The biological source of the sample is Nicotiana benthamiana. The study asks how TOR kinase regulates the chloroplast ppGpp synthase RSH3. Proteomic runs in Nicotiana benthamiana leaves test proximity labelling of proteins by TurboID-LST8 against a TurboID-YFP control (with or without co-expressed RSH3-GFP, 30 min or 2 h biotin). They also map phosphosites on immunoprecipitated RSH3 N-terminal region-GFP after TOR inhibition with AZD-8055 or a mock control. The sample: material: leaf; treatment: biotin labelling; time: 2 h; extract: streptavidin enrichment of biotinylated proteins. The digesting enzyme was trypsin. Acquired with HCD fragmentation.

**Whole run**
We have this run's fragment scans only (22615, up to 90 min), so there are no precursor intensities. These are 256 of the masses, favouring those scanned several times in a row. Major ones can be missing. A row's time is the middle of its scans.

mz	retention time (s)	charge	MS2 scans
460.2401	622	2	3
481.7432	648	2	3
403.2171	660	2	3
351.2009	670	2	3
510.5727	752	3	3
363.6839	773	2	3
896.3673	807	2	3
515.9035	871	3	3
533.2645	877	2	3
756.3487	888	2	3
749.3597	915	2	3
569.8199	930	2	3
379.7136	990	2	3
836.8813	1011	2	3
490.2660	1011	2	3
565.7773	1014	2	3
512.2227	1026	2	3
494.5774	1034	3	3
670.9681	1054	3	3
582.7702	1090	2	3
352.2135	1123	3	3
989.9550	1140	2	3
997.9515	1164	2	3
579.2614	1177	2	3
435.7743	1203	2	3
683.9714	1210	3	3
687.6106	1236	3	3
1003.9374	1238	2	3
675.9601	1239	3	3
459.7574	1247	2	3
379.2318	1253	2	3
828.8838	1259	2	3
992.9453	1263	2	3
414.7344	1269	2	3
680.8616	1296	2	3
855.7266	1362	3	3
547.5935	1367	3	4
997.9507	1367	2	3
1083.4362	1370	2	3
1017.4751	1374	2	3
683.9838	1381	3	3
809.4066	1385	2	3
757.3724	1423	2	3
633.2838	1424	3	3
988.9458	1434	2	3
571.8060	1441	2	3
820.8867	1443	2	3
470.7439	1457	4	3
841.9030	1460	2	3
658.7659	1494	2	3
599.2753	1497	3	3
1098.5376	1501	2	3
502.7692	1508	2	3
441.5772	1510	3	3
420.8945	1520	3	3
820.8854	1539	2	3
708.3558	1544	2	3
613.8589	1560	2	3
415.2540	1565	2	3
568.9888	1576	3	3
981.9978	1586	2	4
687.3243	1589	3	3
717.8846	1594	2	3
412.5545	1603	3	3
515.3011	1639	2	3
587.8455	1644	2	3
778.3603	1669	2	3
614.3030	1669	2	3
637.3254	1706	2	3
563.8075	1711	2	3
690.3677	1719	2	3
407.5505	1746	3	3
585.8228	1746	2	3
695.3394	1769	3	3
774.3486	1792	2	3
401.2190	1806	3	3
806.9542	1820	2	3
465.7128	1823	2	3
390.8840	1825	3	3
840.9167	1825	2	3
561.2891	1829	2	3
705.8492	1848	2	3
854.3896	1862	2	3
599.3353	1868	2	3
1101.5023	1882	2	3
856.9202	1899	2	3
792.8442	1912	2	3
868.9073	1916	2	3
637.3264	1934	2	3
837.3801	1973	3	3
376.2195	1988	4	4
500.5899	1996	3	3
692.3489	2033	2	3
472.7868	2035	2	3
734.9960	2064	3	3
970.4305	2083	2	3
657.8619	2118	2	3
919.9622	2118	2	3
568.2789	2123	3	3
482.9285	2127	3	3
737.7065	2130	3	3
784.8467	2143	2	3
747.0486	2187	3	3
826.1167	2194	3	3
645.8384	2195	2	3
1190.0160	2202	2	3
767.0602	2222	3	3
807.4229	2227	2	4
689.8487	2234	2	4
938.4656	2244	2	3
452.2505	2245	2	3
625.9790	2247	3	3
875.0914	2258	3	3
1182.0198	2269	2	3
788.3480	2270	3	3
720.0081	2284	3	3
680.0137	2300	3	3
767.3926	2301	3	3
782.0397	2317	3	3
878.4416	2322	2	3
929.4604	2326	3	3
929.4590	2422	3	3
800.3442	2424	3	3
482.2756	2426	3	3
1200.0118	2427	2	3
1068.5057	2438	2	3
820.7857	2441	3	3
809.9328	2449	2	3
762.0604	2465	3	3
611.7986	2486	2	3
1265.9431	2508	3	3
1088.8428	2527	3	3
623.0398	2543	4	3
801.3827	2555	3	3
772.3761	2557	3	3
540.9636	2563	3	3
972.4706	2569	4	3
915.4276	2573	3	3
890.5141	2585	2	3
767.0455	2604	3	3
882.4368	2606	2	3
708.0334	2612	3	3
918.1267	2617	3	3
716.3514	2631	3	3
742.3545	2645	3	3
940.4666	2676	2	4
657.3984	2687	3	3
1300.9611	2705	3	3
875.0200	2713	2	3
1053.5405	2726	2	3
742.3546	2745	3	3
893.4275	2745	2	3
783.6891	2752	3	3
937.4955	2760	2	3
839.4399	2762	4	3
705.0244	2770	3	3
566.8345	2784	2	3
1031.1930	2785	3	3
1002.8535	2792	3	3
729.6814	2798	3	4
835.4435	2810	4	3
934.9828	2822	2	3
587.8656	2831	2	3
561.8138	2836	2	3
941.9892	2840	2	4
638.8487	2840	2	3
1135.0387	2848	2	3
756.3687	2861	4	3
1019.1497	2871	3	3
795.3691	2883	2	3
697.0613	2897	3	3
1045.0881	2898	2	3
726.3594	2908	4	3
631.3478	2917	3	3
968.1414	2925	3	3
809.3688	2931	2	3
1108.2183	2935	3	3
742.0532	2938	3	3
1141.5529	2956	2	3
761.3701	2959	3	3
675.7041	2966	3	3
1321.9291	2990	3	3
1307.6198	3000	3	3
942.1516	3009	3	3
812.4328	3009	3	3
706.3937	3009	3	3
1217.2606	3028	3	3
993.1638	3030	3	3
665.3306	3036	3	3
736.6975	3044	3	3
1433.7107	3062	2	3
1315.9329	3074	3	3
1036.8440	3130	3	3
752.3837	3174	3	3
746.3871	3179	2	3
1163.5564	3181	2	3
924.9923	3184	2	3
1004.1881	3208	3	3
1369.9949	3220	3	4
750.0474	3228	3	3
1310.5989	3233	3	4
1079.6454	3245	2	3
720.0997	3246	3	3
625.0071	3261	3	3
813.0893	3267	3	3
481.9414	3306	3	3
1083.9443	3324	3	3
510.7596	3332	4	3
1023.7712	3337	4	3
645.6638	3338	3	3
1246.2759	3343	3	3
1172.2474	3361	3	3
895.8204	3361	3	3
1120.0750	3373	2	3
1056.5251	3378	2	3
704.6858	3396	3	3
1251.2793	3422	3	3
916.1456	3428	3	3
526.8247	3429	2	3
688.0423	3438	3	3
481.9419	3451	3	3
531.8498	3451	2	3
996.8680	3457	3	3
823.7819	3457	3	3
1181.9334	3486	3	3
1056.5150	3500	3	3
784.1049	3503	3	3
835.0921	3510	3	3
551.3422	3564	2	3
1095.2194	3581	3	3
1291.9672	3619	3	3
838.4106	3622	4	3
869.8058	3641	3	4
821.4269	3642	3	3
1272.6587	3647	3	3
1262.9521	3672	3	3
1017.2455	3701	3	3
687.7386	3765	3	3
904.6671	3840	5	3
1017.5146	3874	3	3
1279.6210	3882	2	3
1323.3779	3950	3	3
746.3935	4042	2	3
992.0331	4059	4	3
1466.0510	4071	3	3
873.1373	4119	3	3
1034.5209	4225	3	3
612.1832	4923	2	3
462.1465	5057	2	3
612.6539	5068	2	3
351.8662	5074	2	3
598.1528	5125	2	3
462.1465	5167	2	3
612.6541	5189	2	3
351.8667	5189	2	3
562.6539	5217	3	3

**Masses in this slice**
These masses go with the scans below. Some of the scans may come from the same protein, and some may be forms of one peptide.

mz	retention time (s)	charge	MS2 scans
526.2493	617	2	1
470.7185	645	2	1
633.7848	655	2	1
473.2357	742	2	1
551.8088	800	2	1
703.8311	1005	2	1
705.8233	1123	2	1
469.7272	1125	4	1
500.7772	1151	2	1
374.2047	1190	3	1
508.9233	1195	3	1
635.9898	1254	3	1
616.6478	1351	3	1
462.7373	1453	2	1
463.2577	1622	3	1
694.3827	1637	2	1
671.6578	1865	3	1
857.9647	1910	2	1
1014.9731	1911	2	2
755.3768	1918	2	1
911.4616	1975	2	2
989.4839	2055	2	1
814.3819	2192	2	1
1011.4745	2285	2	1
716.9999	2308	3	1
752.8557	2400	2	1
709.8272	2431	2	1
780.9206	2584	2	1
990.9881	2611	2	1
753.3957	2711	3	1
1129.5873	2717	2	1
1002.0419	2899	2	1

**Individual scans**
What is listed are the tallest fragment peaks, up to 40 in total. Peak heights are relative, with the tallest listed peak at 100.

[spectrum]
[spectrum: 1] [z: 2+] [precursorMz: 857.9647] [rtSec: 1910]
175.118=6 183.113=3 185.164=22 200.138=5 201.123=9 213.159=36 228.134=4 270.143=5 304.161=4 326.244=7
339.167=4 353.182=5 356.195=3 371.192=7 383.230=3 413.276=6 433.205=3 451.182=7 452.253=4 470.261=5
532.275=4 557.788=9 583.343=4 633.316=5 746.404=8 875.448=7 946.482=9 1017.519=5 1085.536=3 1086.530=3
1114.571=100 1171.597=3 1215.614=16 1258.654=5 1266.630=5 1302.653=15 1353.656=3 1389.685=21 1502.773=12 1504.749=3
Top hit: LVLSSTPAAELTVEER
Estimated confidence: 99%
Also possible: n/a
From: 14-3-3 protein 10 (LOC104227963, A0A1U7WWM6, Nicotiana sylvestris)
Peak assignments:
175.118  y1
304.161  y2
433.205  y3
532.275  y4
633.316  y5
746.404  y6
875.448  y7
946.482  y8
1017.519  y9
1114.571  y10
557.788  y10 2+
1215.614  y11
1302.653  y12
1389.685  y13
1502.773  y14
213.159  b2
326.244  b3
413.276  b4
583.343  b6-H2O
185.164  a2
183.113  internal LS-H2O
201.123  internal LS
270.143  internal TPA

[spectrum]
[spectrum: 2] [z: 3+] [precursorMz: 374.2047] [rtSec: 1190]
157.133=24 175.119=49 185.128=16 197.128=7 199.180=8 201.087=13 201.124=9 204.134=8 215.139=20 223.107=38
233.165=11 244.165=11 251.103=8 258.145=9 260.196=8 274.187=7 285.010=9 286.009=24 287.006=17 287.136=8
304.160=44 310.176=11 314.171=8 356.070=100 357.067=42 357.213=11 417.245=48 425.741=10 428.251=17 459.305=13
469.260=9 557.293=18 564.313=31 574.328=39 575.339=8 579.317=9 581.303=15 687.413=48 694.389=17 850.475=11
Top hit: KEVAEFIER
Estimated confidence: 98%
Also possible: n/a
From: Glutamate--glyoxylate aminotransferase 2 (LOC104216677, A0A1U7VJI5, Nicotiana sylvestris)
Peak assignments:
175.119  y1
304.160  y2
417.245  y3
564.313  y4
258.145  b2
357.213  b3
428.251  b4
557.293  b5
287.136  y2-NH3

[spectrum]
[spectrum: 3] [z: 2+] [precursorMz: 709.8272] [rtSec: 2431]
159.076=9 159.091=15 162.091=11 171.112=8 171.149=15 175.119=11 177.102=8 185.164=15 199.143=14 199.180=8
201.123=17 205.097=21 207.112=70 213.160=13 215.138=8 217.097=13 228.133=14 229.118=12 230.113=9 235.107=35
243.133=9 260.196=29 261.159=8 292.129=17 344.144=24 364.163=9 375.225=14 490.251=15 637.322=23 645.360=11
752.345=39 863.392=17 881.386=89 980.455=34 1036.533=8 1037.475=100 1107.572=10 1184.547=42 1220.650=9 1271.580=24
Top hit: FSFGVEDFDDLK
Estimated confidence: 99%
Also possible: n/a
From: Cystathionine gamma-synthase 1, chloroplastic (CGS1, Q9ZPL5, Nicotiana tabacum)
Peak assignments:
260.196  y2
375.225  y3
490.251  y4
637.322  y5
752.345  y6
881.386  y7
980.455  y8
1037.475  y9
1184.547  y10
1271.580  y11
235.107  b2
217.097  b2-H2O
364.163  b3-H2O
207.112  a2
177.102  internal FG-CO
201.123  internal VE-CO
205.097  internal FG
229.118  internal VE
292.129  internal SFG
344.144  internal VED

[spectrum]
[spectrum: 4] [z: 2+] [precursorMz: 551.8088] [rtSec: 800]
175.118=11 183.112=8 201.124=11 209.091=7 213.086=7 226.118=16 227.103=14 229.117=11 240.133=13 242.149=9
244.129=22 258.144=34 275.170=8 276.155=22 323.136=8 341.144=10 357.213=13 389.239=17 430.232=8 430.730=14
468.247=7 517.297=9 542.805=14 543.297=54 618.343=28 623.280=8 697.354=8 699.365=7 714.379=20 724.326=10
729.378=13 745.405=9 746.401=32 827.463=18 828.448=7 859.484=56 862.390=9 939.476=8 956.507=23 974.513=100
Top hit: KDIQTQLEK
Estimated confidence: 99%
Also possible: n/a
From: 60S ribosomal protein L3 (LOC104234946, A0A1U7XIX1, Nicotiana sylvestris)
Peak assignments:
276.155  y2
389.239  y3
517.297  y4
618.343  y5
746.401  y6
859.484  y7
974.513  y8
244.129  b2
357.213  b3
714.379  b6
827.463  b7
956.507  b8
258.144  y2-H2O
729.378  y6-NH3
226.118  b2-H2O
227.103  b2-NH3
468.247  b4-NH3
697.354  b6-NH3
939.476  b8-NH3
542.805  p-H2O 2+
543.297  p-NH3 2+
201.124  internal DI-CO
229.117  internal DI
242.149  internal IQ

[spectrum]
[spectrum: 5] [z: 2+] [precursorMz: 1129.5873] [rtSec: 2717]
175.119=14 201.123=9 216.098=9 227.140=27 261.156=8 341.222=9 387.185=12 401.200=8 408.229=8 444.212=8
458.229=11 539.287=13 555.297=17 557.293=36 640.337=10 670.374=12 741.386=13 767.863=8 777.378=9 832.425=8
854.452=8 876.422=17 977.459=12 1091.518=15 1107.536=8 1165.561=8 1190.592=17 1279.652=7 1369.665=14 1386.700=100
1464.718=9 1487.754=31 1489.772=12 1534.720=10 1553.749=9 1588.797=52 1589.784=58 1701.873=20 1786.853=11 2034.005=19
Top hit: GIVTDAITTPVVNTSAYFFNK
Estimated confidence: 99%
Also possible: n/a
From: Cystathionine gamma-synthase 1, chloroplastic (CGS1, Q9ZPL5, Nicotiana tabacum)
Peak assignments:
261.156  y2
408.229  y3
555.297  y4
876.422  y7
977.459  y8
1091.518  y9
1190.592  y10
1386.700  y12
1487.754  y13
1588.797  y14
1701.873  y15
557.293  b6
670.374  b7
1369.665  y12-NH3
539.287  b6-H2O
854.452  b9-H2O
201.123  internal VT
216.098  internal NT
387.185  internal VTDA
401.200  internal TDAI

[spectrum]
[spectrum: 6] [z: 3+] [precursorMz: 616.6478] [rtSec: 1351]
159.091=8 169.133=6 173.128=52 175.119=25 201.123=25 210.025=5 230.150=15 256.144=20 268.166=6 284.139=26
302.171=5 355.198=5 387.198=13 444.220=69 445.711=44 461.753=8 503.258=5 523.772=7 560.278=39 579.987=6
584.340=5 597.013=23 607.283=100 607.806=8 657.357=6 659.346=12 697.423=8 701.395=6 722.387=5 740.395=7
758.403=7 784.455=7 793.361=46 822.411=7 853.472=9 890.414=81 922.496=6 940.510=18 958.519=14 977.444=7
Top hit: TVTKPVASSSPWYGPDR
Estimated confidence: 75%
Also possible: n/a
Peak assignments:
175.119  y1
387.198  y3
444.220  y4
607.283  y5
793.361  y6
890.414  y7
445.711  y7 2+
977.444  y8
201.123  b2
302.171  b3
697.423  b7
784.455  b8
958.519  b10
853.472  b9-H2O
940.510  b10-H2O
173.128  a2
230.150  internal TK
256.144  internal PW-CO
268.166  internal PVA
284.139  internal PW
355.198  internal PVAS
159.091  immonium W

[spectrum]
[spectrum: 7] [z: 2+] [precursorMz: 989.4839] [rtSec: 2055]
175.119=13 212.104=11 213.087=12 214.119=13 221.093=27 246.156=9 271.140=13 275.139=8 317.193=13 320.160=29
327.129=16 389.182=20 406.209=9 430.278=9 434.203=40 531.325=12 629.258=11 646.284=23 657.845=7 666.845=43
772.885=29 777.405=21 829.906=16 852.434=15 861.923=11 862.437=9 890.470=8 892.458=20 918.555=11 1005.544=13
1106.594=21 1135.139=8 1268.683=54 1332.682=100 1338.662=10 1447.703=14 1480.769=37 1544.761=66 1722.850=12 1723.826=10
Top hit: YGVNPDPETLDM(ox)VTLAAR
Estimated confidence: 99%
Also possible: n/a
From: Uncharacterized protein C167.05 (LOC104229279, A0A1U7X140, Nicotiana sylvestris)
Peak assignments:
175.119  y1
246.156  y2
317.193  y3
430.278  y4
531.325  y5
892.458  y8
1005.544  y9
1106.594  y10
1332.682  y12
666.845  y12 2+
1447.703  y13
1544.761  y14
772.885  y14 2+
829.906  y15 2+
221.093  b2
320.160  b3
434.203  b4
646.284  b6
1268.683  y12-CH4SO
657.845  y12-H2O 2+
1480.769  y14-CH4SO
629.258  b6-NH3
406.209  a4
212.104  internal NP
213.087  internal PD
214.119  internal VN
271.140  internal GVN
327.129  internal NPD

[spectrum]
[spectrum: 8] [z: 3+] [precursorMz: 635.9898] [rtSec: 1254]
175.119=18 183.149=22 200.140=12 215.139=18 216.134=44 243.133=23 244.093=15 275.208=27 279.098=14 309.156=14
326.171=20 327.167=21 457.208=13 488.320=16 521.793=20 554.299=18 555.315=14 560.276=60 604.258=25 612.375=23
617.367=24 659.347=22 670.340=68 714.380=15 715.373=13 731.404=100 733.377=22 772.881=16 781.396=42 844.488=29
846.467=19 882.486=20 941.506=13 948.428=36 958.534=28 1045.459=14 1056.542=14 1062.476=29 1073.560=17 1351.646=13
Top hit: (ac)-SSKPLDYDNLNENVKK
Estimated confidence: 99%
Also possible: n/a
From: Glutamate--glyoxylate aminotransferase 2 (LOC104216677, A0A1U7VJI5, Nicotiana sylvestris)
Peak assignments:
275.208  y2
488.320  y4
617.367  y5
731.404  y6
844.488  y7
958.534  y8
1073.560  y9
1351.646  y11
781.396  y13 2+
555.315  b5
670.340  b6
948.428  b8
1062.476  b9
714.380  y6-NH3
941.506  y8-NH3
1056.542  y9-NH3
772.881  y13-NH3 2+
327.167  b3-H2O
216.134  internal SK
244.093  internal NE
279.098  internal DY
326.171  internal PLD
604.258  internal PLDYD

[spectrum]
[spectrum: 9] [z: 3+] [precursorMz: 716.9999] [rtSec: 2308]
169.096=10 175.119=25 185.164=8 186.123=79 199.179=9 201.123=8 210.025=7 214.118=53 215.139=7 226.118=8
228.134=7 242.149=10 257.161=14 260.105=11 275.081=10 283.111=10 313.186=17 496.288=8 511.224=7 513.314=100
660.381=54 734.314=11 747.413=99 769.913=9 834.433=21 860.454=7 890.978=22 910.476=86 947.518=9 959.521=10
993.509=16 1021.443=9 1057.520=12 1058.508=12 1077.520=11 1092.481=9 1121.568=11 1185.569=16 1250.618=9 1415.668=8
Top hit: NVVC(cam)NFTEGAM(ox)YSFPQIR
Estimated confidence: 99%
Also possible: n/a
From: Glutamate--glyoxylate aminotransferase 2 (LOC104216677, A0A1U7VJI5, Nicotiana sylvestris)
Peak assignments:
175.119  y1
513.314  y4
257.161  y4 2+
660.381  y5
747.413  y6
910.476  y7
1057.520  y8
1185.569  y10
1415.668  y12
214.118  b2
313.186  b3
1021.443  b9
1092.481  b10
496.288  y4-NH3
993.509  y8-CH4SO
1121.568  y10-CH4SO
1250.618  y11-CH4SO
186.123  a2
226.118  internal PQ
242.149  internal QI
260.105  internal VC(cam)
275.081  internal C(cam)N

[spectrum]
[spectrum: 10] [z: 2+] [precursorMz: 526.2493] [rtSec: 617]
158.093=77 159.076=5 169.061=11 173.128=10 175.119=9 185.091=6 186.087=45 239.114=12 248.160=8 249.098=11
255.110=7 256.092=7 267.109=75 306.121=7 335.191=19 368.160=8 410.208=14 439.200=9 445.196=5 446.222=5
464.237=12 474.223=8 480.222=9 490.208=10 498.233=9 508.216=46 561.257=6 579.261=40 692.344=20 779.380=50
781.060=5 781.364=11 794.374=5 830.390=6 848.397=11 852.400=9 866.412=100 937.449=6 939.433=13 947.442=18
Top hit: NASSIDESTK
Estimated confidence: 99%
Also possible: n/a
From: Hydroxymethylglutaryl-CoA synthase (NbHMGS1a, A0A0H5AWB2, Nicotiana benthamiana)
Peak assignments:
248.160  y2
335.191  y3
464.237  y4
579.261  y5
692.344  y6
779.380  y7
866.412  y8
937.449  y9
186.087  b2
446.222  y4-H2O
561.257  y5-H2O
848.397  y8-H2O
169.061  b2-NH3
255.110  b3-H2O
256.092  b3-NH3
158.093  a2
159.076  internal AS
445.196  internal SIDE

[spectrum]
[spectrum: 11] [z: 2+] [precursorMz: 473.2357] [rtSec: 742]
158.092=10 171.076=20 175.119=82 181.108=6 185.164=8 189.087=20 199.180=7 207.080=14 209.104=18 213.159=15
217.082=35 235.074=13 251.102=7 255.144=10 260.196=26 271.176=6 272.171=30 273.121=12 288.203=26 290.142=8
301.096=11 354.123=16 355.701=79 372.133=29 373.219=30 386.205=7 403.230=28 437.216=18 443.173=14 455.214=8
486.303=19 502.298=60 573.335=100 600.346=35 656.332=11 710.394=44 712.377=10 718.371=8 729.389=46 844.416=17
Top hit: TDENLTPR
Estimated confidence: 99%
Also possible: n/a
From: Photosystem I assembly protein Ycf4 (ycf4, Q3C1J0, Nicotiana sylvestris)
Peak assignments:
175.119  y1
272.171  y2
373.219  y3
486.303  y4
600.346  y5
729.389  y6
844.416  y7
217.082  b2
158.092  y1-NH3
255.144  y2-NH3
189.087  a2

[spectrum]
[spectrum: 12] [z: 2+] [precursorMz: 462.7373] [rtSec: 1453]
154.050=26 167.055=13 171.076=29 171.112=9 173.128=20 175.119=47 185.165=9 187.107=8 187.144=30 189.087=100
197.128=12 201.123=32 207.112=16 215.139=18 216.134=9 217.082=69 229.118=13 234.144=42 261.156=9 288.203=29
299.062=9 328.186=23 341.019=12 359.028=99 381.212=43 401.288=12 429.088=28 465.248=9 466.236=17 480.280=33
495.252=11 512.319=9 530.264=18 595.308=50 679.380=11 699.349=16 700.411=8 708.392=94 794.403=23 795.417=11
Top hit: SELDVFSK
Estimated confidence: 99%
Also possible: n/a
From: Alanine--tRNA ligase (LOC107804690, A0A1S4B5E8, Nicotiana tabacum)
Peak assignments:
234.144  y2
381.212  y3
480.280  y4
595.308  y5
708.392  y6
217.082  b2
216.134  y2-H2O
189.087  a2
201.123  internal LD-CO
229.118  internal LD
328.186  internal LDV

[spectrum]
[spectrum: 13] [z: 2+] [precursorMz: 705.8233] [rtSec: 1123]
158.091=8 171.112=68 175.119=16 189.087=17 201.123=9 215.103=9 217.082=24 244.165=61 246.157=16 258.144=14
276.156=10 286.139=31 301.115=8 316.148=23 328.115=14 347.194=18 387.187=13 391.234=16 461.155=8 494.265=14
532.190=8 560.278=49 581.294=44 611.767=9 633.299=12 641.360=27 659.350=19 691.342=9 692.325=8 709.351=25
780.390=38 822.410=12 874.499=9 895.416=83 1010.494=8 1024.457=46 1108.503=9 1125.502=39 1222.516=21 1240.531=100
Top hit: AVDTEDAQSFAEK
Estimated confidence: 99%
Also possible: n/a
From: a variant or close relative of Ras-related protein Rab11B (RAB11B, Q40521, Nicotiana tabacum)
Peak assignments:
276.156  y2
347.194  y3
494.265  y4
581.294  y5
709.351  y6
780.390  y7
895.416  y8
1024.457  y9
1125.502  y10
1240.531  y11
171.112  b2
286.139  b3
387.187  b4
691.342  y6-H2O
692.325  y6-NH3
1222.516  y11-H2O
611.767  y11-H2O 2+
258.144  a3
189.087  internal DT-CO
215.103  internal VD
217.082  internal DT
316.148  internal VDT

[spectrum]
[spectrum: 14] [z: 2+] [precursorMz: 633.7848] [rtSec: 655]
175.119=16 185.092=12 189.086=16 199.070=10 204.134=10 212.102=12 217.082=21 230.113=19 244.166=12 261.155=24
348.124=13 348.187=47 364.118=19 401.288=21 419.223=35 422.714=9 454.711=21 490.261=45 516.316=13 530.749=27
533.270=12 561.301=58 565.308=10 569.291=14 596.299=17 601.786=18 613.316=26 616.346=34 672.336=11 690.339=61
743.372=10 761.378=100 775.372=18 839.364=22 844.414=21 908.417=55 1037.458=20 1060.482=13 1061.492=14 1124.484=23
Top hit: AASEM(ox)AEAAASGGK
Estimated confidence: 99%
Also possible: n/a
From: Alanine--tRNA ligase (LOC107804690, A0A1S4B5E8, Nicotiana tabacum)
Peak assignments:
204.134  y2
261.155  y3
348.187  y4
419.223  y5
490.261  y6
561.301  y7
690.339  y8
761.378  y9
908.417  y10
454.711  y10 2+
1037.458  y11
1124.484  y12
230.113  b3
672.336  y8-H2O
743.372  y9-H2O
844.414  y10-CH4SO
422.714  y10-CH4SO 2+
1060.482  y12-CH4SO
212.102  b3-H2O
601.786  p-CH4SO 2+
189.086  internal SE-CO
199.070  internal SE-H2O
217.082  internal SE
348.124  internal EM(ox)A
364.118  internal SEM(ox)
1061.492  y12-CH4SO 13C

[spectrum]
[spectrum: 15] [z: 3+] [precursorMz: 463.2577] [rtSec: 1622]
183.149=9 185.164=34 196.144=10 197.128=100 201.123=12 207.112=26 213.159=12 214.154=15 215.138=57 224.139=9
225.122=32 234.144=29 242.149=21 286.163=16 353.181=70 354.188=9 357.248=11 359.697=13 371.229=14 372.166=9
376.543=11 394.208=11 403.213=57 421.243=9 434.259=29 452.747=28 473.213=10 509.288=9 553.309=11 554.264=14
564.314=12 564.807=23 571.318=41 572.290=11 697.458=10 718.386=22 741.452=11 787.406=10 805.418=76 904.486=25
Top hit: ELQLVSFHTVSK
Estimated confidence: 99%
Also possible: n/a
From: Glutamate--glyoxylate aminotransferase 2 (LOC104216677, A0A1U7VJI5, Nicotiana sylvestris)
Peak assignments:
234.144  y2
434.259  y4
571.318  y5
286.163  y5 2+
718.386  y6
359.697  y6 2+
805.418  y7
403.213  y7 2+
904.486  y8
452.747  y8 2+
509.288  y9 2+
553.309  y5-H2O
787.406  y7-H2O
394.208  y7-H2O 2+
564.314  y10-H2O 2+
564.807  y10-NH3 2+
225.122  b2-H2O
353.181  b3-H2O
215.138  a2
185.164  internal LV-CO
201.123  internal TV
213.159  internal LV
214.154  internal LQ-CO
242.149  internal LQ
372.166  internal SFH
473.213  internal SFHT

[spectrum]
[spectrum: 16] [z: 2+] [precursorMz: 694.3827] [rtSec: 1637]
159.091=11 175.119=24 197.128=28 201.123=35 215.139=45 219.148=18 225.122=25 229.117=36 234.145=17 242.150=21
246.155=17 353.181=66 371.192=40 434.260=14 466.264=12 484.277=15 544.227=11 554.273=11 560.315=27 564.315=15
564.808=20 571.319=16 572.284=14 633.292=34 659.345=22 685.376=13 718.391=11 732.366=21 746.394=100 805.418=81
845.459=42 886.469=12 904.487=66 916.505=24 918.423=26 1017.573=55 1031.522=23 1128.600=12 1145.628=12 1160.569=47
The same neutral mass as scan 15, at another charge and at about the same time. The peaks in common include that scan's y2, y4, y5, y6, y7 and y8.
Top hit: ELQLVSFHTVSK
Estimated confidence: 99%
Also possible: n/a
From: Glutamate--glyoxylate aminotransferase 2 (LOC104216677, A0A1U7VJI5, Nicotiana sylvestris)
Peak assignments:
234.145  y2
434.260  y4
571.319  y5
718.391  y6
805.418  y7
904.487  y8
1017.573  y9
1145.628  y10
371.192  b3
484.277  b4
886.469  y8-H2O
1128.600  y10-NH3
564.315  y10-H2O 2+
564.808  y10-NH3 2+
225.122  b2-H2O
353.181  b3-H2O
466.264  b4-H2O
215.139  a2
685.376  p-H2O 2+
201.123  internal TV
242.150  internal LQ

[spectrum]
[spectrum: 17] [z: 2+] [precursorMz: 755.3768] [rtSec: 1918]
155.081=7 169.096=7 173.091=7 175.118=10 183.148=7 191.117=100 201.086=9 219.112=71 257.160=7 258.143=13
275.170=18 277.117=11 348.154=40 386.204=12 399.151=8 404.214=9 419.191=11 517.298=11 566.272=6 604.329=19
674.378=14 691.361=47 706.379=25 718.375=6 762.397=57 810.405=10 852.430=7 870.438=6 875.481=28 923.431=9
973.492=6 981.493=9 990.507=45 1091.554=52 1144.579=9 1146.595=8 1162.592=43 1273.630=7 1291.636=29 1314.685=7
Top hit: AFEATDLASSLEQK
Estimated confidence: 99%
Also possible: n/a
From: Alanine--tRNA ligase (LOC107804690, A0A1S4B5E8, Nicotiana tabacum)
Peak assignments:
275.170  y2
404.214  y3
517.298  y4
604.329  y5
691.361  y6
762.397  y7
875.481  y8
990.507  y9
1091.554  y10
1162.592  y11
1291.636  y12
219.112  b2
348.154  b3
419.191  b4
257.160  y2-H2O
258.143  y2-NH3
386.204  y3-H2O
1144.579  y11-H2O
1273.630  y12-H2O
191.117  a2
155.081  internal AT-H2O
173.091  internal AT
201.086  internal EA
277.117  internal FE

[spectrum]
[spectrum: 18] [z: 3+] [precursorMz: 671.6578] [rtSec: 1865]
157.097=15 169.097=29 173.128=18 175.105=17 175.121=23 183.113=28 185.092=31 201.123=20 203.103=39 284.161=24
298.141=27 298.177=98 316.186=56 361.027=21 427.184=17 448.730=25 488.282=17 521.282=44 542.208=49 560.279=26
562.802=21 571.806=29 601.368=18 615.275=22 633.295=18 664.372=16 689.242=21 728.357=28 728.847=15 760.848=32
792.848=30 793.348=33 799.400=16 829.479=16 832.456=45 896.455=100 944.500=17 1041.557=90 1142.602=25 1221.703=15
Top hit: TTILPAEEDM(ox)PAIM(ox)SSFK
Estimated confidence: 90%
Also possible: n/a
From: Glutamate--glyoxylate aminotransferase 2 (LOC104216677, A0A1U7VJI5, Nicotiana sylvestris)
Peak assignments:
615.275  y5
728.357  y6
799.400  y7
896.455  y8
448.730  y8 2+
792.848  y14 2+
203.103  b2
316.186  b3
832.456  y8-CH4SO
760.848  y14-CH4SO 2+
185.092  b2-H2O
298.177  b3-H2O
175.105  a2
298.141  internal PAE
427.184  internal PAEE
542.208  internal PAEED
689.242  internal PAEEDM(ox)
793.348  y14 2+ 13C

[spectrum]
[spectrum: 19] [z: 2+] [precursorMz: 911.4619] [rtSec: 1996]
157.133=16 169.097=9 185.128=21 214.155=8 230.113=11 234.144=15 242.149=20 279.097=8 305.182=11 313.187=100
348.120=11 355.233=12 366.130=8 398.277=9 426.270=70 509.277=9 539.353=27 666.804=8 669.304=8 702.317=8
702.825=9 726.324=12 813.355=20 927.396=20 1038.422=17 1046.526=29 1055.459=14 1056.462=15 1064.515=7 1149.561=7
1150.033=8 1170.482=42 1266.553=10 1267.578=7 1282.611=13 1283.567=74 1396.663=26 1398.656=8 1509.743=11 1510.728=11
Top hit: AIQLILDQNSGC(cam)GFASK
Estimated confidence: 99%
Also possible: n/a
From: Xyloglucan endotransglucosylase/hydrolase (LOC104239360, A0A1U7XZ87, Nicotiana sylvestris)
Peak assignments:
234.144  y2
305.182  y3
669.304  y6
726.324  y7
813.355  y8
927.396  y9
1055.459  y10
1170.482  y11
1283.567  y12
1396.663  y13
1509.743  y14
185.128  b2
313.187  b3
426.270  b4
539.353  b5
1038.422  y10-NH3
157.133  a2
398.277  a4
214.155  internal IQ-CO
242.149  internal IQ
355.233  internal IQL
1056.462  y10 13C

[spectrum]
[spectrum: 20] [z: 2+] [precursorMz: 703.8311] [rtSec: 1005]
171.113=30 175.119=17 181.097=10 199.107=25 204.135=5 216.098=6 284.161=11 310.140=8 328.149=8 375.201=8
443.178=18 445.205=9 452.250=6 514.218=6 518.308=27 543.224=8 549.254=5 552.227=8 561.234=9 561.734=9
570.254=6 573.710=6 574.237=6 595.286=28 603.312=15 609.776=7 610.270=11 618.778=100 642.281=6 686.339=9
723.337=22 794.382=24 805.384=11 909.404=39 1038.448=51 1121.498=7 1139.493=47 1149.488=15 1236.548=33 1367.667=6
Top hit: AVPTEDAQGYAER
Estimated confidence: 99%
Also possible: n/a
From: a variant or close relative of Ras-related protein Rab11B (RAB11B, Q40521, Nicotiana tabacum)
Peak assignments:
175.119  y1
375.201  y3
595.286  y5
723.337  y6
794.382  y7
909.404  y8
1038.448  y9
1139.493  y10
570.254  y10 2+
1236.548  y11
618.778  y11 2+
171.113  b2
1121.498  y10-H2O
561.734  y10-NH3 2+
609.776  y11-H2O 2+
610.270  y11-NH3 2+
181.097  internal PT-H2O
199.107  internal PT
310.140  internal PTE-H2O
328.149  internal PTE
443.178  internal PTED
514.218  internal PTEDA

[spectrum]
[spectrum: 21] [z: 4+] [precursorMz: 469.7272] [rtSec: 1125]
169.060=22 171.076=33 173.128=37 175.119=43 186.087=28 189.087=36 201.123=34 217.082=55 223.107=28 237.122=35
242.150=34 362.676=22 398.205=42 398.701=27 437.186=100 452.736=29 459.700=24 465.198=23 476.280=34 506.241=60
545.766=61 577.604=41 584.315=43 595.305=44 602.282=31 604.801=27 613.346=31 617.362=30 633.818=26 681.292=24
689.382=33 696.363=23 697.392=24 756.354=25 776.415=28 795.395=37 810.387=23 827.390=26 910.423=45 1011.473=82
Top hit: AGQESHAAITDFDRTEK
Estimated confidence: 90%
Also possible: n/a
From: 60S ribosomal protein L3 (LOC104234946, A0A1U7XIX1, Nicotiana sylvestris)
Peak assignments:
795.395  y6
398.205  y6 2+
910.423  y7
1011.473  y8
506.241  y8 2+
633.818  y11 2+
810.387  y14 2+
602.282  y16 3+
681.292  b7

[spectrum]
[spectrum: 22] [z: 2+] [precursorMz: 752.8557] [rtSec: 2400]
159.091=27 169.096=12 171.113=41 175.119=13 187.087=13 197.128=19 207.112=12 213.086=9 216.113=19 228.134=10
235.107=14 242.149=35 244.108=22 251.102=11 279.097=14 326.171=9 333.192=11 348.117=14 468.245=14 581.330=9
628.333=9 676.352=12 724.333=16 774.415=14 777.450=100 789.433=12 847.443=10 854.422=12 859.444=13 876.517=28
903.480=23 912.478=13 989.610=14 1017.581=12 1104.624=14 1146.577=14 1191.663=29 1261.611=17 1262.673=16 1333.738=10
Top hit: GWDGWNLEDTLAK
Estimated confidence: 99%
Also possible: n/a
From: methionine S-methyltransferase (LOC104242875, A0A1U7XZH9, Nicotiana sylvestris)
Peak assignments:
676.352  y6
789.433  y7
903.480  y8
1146.577  y10
1261.611  y11
244.108  b2
216.113  a2
159.091  immonium W
Likely also present: VAAASDLVPVLSSFK, charge 2, m/z 752.42; its peaks: b2 171.113, b3 242.149, y4 468.245, y5 581.330, b7 628.333, y7 777.450, y8 876.517, y9 989.610, y10 1104.624, y11 1191.663, y13 1333.738

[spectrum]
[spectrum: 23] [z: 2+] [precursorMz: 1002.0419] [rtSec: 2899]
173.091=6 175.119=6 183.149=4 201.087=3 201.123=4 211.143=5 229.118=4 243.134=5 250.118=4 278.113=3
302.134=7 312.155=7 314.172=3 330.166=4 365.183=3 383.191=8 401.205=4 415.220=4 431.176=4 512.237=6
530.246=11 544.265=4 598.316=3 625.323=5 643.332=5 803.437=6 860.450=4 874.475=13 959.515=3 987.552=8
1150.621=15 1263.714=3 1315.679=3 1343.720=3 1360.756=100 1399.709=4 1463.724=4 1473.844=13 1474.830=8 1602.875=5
Top hit: EVTAELPIYLANSLNSLR
Estimated confidence: 99%
Also possible: n/a
From: threonine synthase (LOC104238227, A0A1U7XWF7, Nicotiana sylvestris)
Peak assignments:
175.119  y1
803.437  y7
874.475  y8
987.552  y9
1150.621  y10
1263.714  y11
1360.756  y12
1473.844  y13
1602.875  y14
229.118  b2
330.166  b3
401.205  b4
530.246  b5
643.332  b6
1343.720  y12-NH3
312.155  b3-H2O
383.191  b4-H2O
512.237  b5-H2O
625.323  b6-H2O
201.123  a2
173.091  internal TA
183.149  internal LP-CO
201.087  internal AE
211.143  internal LP
243.134  internal EL
302.134  internal TAE
314.172  internal AEL
415.220  internal TAEL

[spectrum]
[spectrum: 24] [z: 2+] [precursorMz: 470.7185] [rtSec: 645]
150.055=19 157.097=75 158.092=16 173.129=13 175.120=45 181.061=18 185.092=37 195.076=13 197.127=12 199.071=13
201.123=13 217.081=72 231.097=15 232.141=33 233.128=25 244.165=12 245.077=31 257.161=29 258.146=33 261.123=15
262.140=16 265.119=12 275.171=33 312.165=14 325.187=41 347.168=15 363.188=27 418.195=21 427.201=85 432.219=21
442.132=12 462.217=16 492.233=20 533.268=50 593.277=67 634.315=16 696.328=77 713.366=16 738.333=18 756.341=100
Top hit: SPYTETDK
Estimated confidence: 99%
Also possible: n/a
From: Citrate synthase (LOC104228294, A0A1U7WWI5, Nicotiana sylvestris)
Peak assignments:
262.140  y2
363.188  y3
492.233  y4
593.277  y5
756.341  y6
427.201  y7 2+
185.092  b2
738.333  y6-H2O
418.195  y7-H2O 2+
157.097  a2

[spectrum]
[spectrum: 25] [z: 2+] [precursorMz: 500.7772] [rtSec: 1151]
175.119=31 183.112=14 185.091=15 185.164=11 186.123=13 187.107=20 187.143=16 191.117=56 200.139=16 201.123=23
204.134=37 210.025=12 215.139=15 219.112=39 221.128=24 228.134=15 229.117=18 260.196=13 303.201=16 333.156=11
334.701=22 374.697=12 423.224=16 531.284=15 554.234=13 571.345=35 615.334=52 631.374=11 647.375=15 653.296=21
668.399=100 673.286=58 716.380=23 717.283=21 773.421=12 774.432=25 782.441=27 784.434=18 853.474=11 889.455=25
Top hit: FANPPVEVK
Estimated confidence: 99%
Also possible: n/a
From: threonine synthase (LOC104238227, A0A1U7XWF7, Nicotiana sylvestris)
Peak assignments:
571.345  y5
668.399  y6
334.701  y6 2+
782.441  y7
853.474  y8
219.112  b2
333.156  b3
191.117  a2
423.224  internal PPVE

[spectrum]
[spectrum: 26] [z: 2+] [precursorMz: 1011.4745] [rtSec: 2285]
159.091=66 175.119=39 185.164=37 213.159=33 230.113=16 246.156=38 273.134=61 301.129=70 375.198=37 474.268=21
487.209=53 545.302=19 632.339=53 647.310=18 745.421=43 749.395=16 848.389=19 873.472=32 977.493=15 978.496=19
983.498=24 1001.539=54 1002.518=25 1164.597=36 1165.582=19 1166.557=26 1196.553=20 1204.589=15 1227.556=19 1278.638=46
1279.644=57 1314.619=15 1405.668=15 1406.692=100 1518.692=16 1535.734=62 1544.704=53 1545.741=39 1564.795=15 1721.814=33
Top hit: NWWEGANYQQLSAVEAR
Estimated confidence: 99%
Also possible: n/a
From: Xyloglucan endotransglucosylase/hydrolase (LOC104239360, A0A1U7XZ87, Nicotiana sylvestris)
Peak assignments:
175.119  y1
246.156  y2
375.198  y3
474.268  y4
545.302  y5
632.339  y6
745.421  y7
873.472  y8
1001.539  y9
1164.597  y10
1278.638  y11
1406.692  y13
1535.734  y14
1721.814  y15
301.129  b2
487.209  b3
1518.692  y14-NH3
273.134  a2
159.091  immonium W
1279.644  y11 13C

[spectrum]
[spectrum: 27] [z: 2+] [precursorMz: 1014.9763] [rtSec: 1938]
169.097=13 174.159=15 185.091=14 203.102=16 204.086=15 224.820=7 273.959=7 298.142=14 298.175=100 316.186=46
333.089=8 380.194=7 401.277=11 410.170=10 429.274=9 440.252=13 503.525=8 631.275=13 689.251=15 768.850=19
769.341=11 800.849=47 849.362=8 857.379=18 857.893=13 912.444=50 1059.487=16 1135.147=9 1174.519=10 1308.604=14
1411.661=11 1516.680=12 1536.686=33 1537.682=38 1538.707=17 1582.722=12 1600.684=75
Top hit: TTILPAEEDM(ox)PAIM(diox)SSFK
Estimated confidence: 40%
Also possible: n/a
From: Glutamate--glyoxylate aminotransferase 2 (LOC104216677, A0A1U7VJI5, Nicotiana sylvestris), if the peptide is right
Peak assignments:
631.275  y5
912.444  y8
1059.487  y9
1174.519  y10
1600.684  y14
800.849  y14 2+
857.379  y15 2+
203.102  b2
316.186  b3
429.274  b4
1536.686  y14-CH4SO
768.850  y14-CH4SO 2+
185.091  b2-H2O
298.175  b3-H2O
401.277  a4
169.097  internal PA
298.142  internal PAE
1537.682  y14-CH4SO 13C

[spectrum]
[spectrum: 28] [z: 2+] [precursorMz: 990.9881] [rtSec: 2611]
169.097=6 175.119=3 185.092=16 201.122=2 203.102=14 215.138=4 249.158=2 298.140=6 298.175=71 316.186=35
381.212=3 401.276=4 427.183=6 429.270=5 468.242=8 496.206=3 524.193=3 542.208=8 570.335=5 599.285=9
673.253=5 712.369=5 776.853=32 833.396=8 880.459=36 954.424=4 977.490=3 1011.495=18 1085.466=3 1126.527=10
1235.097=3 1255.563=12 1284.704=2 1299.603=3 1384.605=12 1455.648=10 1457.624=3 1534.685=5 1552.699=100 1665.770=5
Against scan 18, the neutral mass is about 31.99 Da lighter. The peaks in common include scan 18's b2 and b3. Moved by the same mass, divided by the ion's charge: scan 18's y14 2+ to 776.853.
Top hit: TTILPAEEDMPAIMSSFK
Estimated confidence: 99%
Also possible: n/a
From: Glutamate--glyoxylate aminotransferase 2 (LOC104216677, A0A1U7VJI5, Nicotiana sylvestris)
Peak assignments:
381.212  y3
468.242  y4
599.285  y5
712.369  y6
880.459  y8
1011.495  y9
1126.527  y10
1255.563  y11
1384.605  y12
1455.648  y13
1552.699  y14
776.853  y14 2+
1665.770  y15
833.396  y15 2+
203.102  b2
316.186  b3
429.270  b4
1534.685  y14-H2O
185.092  b2-H2O
298.175  b3-H2O
401.276  a4
169.097  internal PA
215.138  internal TI
298.140  internal PAE
427.183  internal PAEE
542.208  internal PAEED

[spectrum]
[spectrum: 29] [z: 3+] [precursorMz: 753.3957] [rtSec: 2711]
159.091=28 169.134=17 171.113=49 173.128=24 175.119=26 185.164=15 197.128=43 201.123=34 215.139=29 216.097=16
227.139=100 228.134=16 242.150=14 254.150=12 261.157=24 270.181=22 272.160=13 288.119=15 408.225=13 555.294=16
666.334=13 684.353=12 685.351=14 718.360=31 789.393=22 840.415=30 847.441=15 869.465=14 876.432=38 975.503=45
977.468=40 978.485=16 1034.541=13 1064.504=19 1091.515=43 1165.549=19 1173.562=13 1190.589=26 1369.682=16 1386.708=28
The same neutral mass as scan 5, at another charge and at about the same time. The peaks in common include that scan's y2, y3, y4, y7, y8, y9, y10 and y12.
Top hit: GIVTDAITTPVVNTSAYFFNK
Estimated confidence: 99%
Also possible: n/a
From: Cystathionine gamma-synthase 1, chloroplastic (CGS1, Q9ZPL5, Nicotiana tabacum)
Peak assignments:
261.157  y2
408.225  y3
555.294  y4
718.360  y5
789.393  y6
876.432  y7
977.468  y8
1091.515  y9
1190.589  y10
1386.708  y12
171.113  b2
270.181  b3
1173.562  y10-NH3
1369.682  y12-NH3
685.351  y12-NH3 2+
288.119  internal TDA

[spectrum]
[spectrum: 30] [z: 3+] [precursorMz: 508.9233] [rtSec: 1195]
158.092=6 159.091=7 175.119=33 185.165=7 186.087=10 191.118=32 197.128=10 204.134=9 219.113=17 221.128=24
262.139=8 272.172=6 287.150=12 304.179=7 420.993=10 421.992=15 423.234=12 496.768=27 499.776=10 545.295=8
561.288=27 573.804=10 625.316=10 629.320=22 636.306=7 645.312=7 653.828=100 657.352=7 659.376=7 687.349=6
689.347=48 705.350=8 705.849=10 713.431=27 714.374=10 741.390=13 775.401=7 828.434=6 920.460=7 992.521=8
Top hit: FAGQEFGTTTGRPR
Estimated confidence: 99%
Also possible: n/a
From: Adenylosuccinate synthetase, chloroplastic (LOC104233451, A0A1U7XDW7, Nicotiana sylvestris)
Peak assignments:
175.119  y1
272.172  y2
423.234  y8 2+
992.521  y9
496.768  y9 2+
561.288  y10 2+
625.316  y11 2+
653.828  y12 2+
689.347  y13 2+
219.113  b2
158.092  y1-NH3
828.434  y8-NH3
645.312  y12-NH3 2+
191.118  a2
186.087  internal GQ

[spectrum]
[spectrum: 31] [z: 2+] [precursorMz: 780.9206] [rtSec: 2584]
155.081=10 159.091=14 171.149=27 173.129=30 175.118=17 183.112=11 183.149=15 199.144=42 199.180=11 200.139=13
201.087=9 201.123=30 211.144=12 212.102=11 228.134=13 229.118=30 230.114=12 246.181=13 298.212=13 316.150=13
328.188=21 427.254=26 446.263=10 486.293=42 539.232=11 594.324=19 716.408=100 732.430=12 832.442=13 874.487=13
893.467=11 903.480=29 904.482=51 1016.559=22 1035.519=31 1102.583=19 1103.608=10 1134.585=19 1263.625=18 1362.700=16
Top hit: VVVEVMGDVFPELK
Estimated confidence: 99%
Also possible: n/a
From: Alanine--tRNA ligase (LOC107804690, A0A1S4B5E8, Nicotiana tabacum)
Peak assignments:
486.293  y4
732.430  y6
904.482  y8
1035.519  y9
1134.585  y10
1263.625  y11
1362.700  y12
199.144  b2
298.212  b3
427.254  b4
171.149  a2
328.188  internal VVE

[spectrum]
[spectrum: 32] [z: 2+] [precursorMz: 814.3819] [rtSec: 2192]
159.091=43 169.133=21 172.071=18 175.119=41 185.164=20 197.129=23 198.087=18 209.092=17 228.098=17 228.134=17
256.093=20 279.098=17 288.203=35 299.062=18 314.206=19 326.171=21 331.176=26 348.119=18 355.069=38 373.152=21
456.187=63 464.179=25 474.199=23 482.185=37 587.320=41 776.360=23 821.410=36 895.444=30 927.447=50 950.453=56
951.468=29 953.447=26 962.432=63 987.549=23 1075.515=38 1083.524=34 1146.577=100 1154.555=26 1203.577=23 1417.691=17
Top hit: (pyro)-QPDGTPVESFPSDLR
Estimated confidence: 99%
Also possible: n/a
From: Adenylosuccinate synthetase, chloroplastic (LOC104233451, A0A1U7XDW7, Nicotiana sylvestris)
Peak assignments:
175.119  y1
288.203  y2
587.320  y5
821.410  y7
950.453  y8
1146.577  y10
209.092  b2
482.185  b5
464.179  b5-H2O
326.171  internal PVE

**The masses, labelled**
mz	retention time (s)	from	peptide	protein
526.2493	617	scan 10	NASSIDESTK	NbHMGS1a
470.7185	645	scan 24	SPYTETDK	Citrate synthase (A0A1U7WWI5)
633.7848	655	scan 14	AASEM(ox)AEAAASGGK	Alanine--tRNA ligase (A0A1S4B5E8)
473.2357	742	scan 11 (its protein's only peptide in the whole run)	TDENLTPR	ycf4 (rests on one peptide)
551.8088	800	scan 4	KDIQTQLEK	60S ribosomal protein L3 (A0A1U7XIX1)
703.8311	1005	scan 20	AVPTEDAQGYAER	a variant or close relative of RAB11B
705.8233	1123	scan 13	AVDTEDAQSFAEK	a variant or close relative of RAB11B
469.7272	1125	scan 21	AGQESHAAITDFDRTEK	60S ribosomal protein L3 (A0A1U7XIX1)
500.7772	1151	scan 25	FANPPVEVK	threonine synthase (A0A1U7XWF7)
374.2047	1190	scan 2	KEVAEFIER	Glutamate--glyoxylate aminotransferase 2 (A0A1U7VJI5)
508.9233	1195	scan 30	FAGQEFGTTTGRPR	Adenylosuccinate synthetase, chloroplastic (A0A1U7XDW7)
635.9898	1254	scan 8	(ac)-SSKPLDYDNLNENVKK	Glutamate--glyoxylate aminotransferase 2 (A0A1U7VJI5)
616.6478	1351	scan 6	TVTKPVASSSPWYGPDR (uncertain)	-
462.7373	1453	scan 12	SELDVFSK	Alanine--tRNA ligase (A0A1S4B5E8)
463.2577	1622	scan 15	ELQLVSFHTVSK	Glutamate--glyoxylate aminotransferase 2 (A0A1U7VJI5)
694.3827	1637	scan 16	ELQLVSFHTVSK	Glutamate--glyoxylate aminotransferase 2 (A0A1U7VJI5)
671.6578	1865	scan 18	TTILPAEEDM(ox)PAIM(ox)SSFK	Glutamate--glyoxylate aminotransferase 2 (A0A1U7VJI5)
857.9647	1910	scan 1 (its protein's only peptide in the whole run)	LVLSSTPAAELTVEER	14-3-3 protein 10 (A0A1U7WWM6) (rests on one peptide)
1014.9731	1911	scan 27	TTILPAEEDM(ox)PAIM(diox)SSFK (only a guess)	Glutamate--glyoxylate aminotransferase 2 (A0A1U7VJI5), if the peptide is right
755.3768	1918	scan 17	AFEATDLASSLEQK	Alanine--tRNA ligase (A0A1S4B5E8)
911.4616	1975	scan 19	AIQLILDQNSGC(cam)GFASK	Xyloglucan endotransglucosylase/hydrolase (A0A1U7XZ87)
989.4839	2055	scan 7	YGVNPDPETLDM(ox)VTLAAR	Uncharacterized protein C167.05 (A0A1U7X140)
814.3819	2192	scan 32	(pyro)-QPDGTPVESFPSDLR	Adenylosuccinate synthetase, chloroplastic (A0A1U7XDW7)
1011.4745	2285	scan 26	NWWEGANYQQLSAVEAR	Xyloglucan endotransglucosylase/hydrolase (A0A1U7XZ87)
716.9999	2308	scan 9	NVVC(cam)NFTEGAM(ox)YSFPQIR	Glutamate--glyoxylate aminotransferase 2 (A0A1U7VJI5)
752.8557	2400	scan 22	GWDGWNLEDTLAK	methionine S-methyltransferase (A0A1U7XZH9)
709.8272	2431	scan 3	FSFGVEDFDDLK	CGS1
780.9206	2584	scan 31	VVVEVMGDVFPELK	Alanine--tRNA ligase (A0A1S4B5E8)
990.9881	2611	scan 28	TTILPAEEDMPAIMSSFK	Glutamate--glyoxylate aminotransferase 2 (A0A1U7VJI5)
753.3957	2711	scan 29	GIVTDAITTPVVNTSAYFFNK	CGS1
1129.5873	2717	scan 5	GIVTDAITTPVVNTSAYFFNK	CGS1
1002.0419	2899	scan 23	EVTAELPIYLANSLNSLR	threonine synthase (A0A1U7XWF7)

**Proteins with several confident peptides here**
- Scans 2, 8, 9, 15, 16, 18 and 28: 5 peptides of Glutamate--glyoxylate aminotransferase 2 (LOC104216677, A0A1U7VJI5, Nicotiana sylvestris). These scans cover residues 2-17, 114-122, 280-291, 379-396 and 445-462 of its 481 residues. Scan 27 may belong here too.
- Scans 3, 5 and 29: 2 peptides of Cystathionine gamma-synthase 1, chloroplastic (CGS1, Q9ZPL5, Nicotiana tabacum). These scans cover residues 166-186 and 519-530 of its 540 residues.
- Scans 4 and 21: 2 peptides of 60S ribosomal protein L3 (LOC104234946, A0A1U7XIX1, Nicotiana sylvestris). These scans cover residues 144-152 and 291-307 of its 389 residues.
- Scans 12, 14, 17 and 31: 4 peptides of Alanine--tRNA ligase (LOC107804690, A0A1S4B5E8, Nicotiana tabacum). These scans cover residues 429-442, 728-735, 826-839 and 904-917 of its 1027 residues.
- Scans 13 and 20: 2 peptides of Ras-related protein Rab11B (RAB11B, Q40521, Nicotiana tabacum) or of its close relatives.
- Scans 19 and 26: 2 peptides of Xyloglucan endotransglucosylase/hydrolase (LOC104239360, A0A1U7XZ87, Nicotiana sylvestris). These scans cover residues 54-70 and 244-260 of its 292 residues.
- Scans 23 and 25: 2 peptides of threonine synthase (LOC104238227, A0A1U7XWF7, Nicotiana sylvestris). These scans cover residues 286-303 and 493-501 of its 522 residues.
- Scans 30 and 32: 2 peptides of Adenylosuccinate synthetase, chloroplastic (LOC104233451, A0A1U7XDW7, Nicotiana sylvestris). These scans cover residues 371-384 and 428-442 of its 504 residues.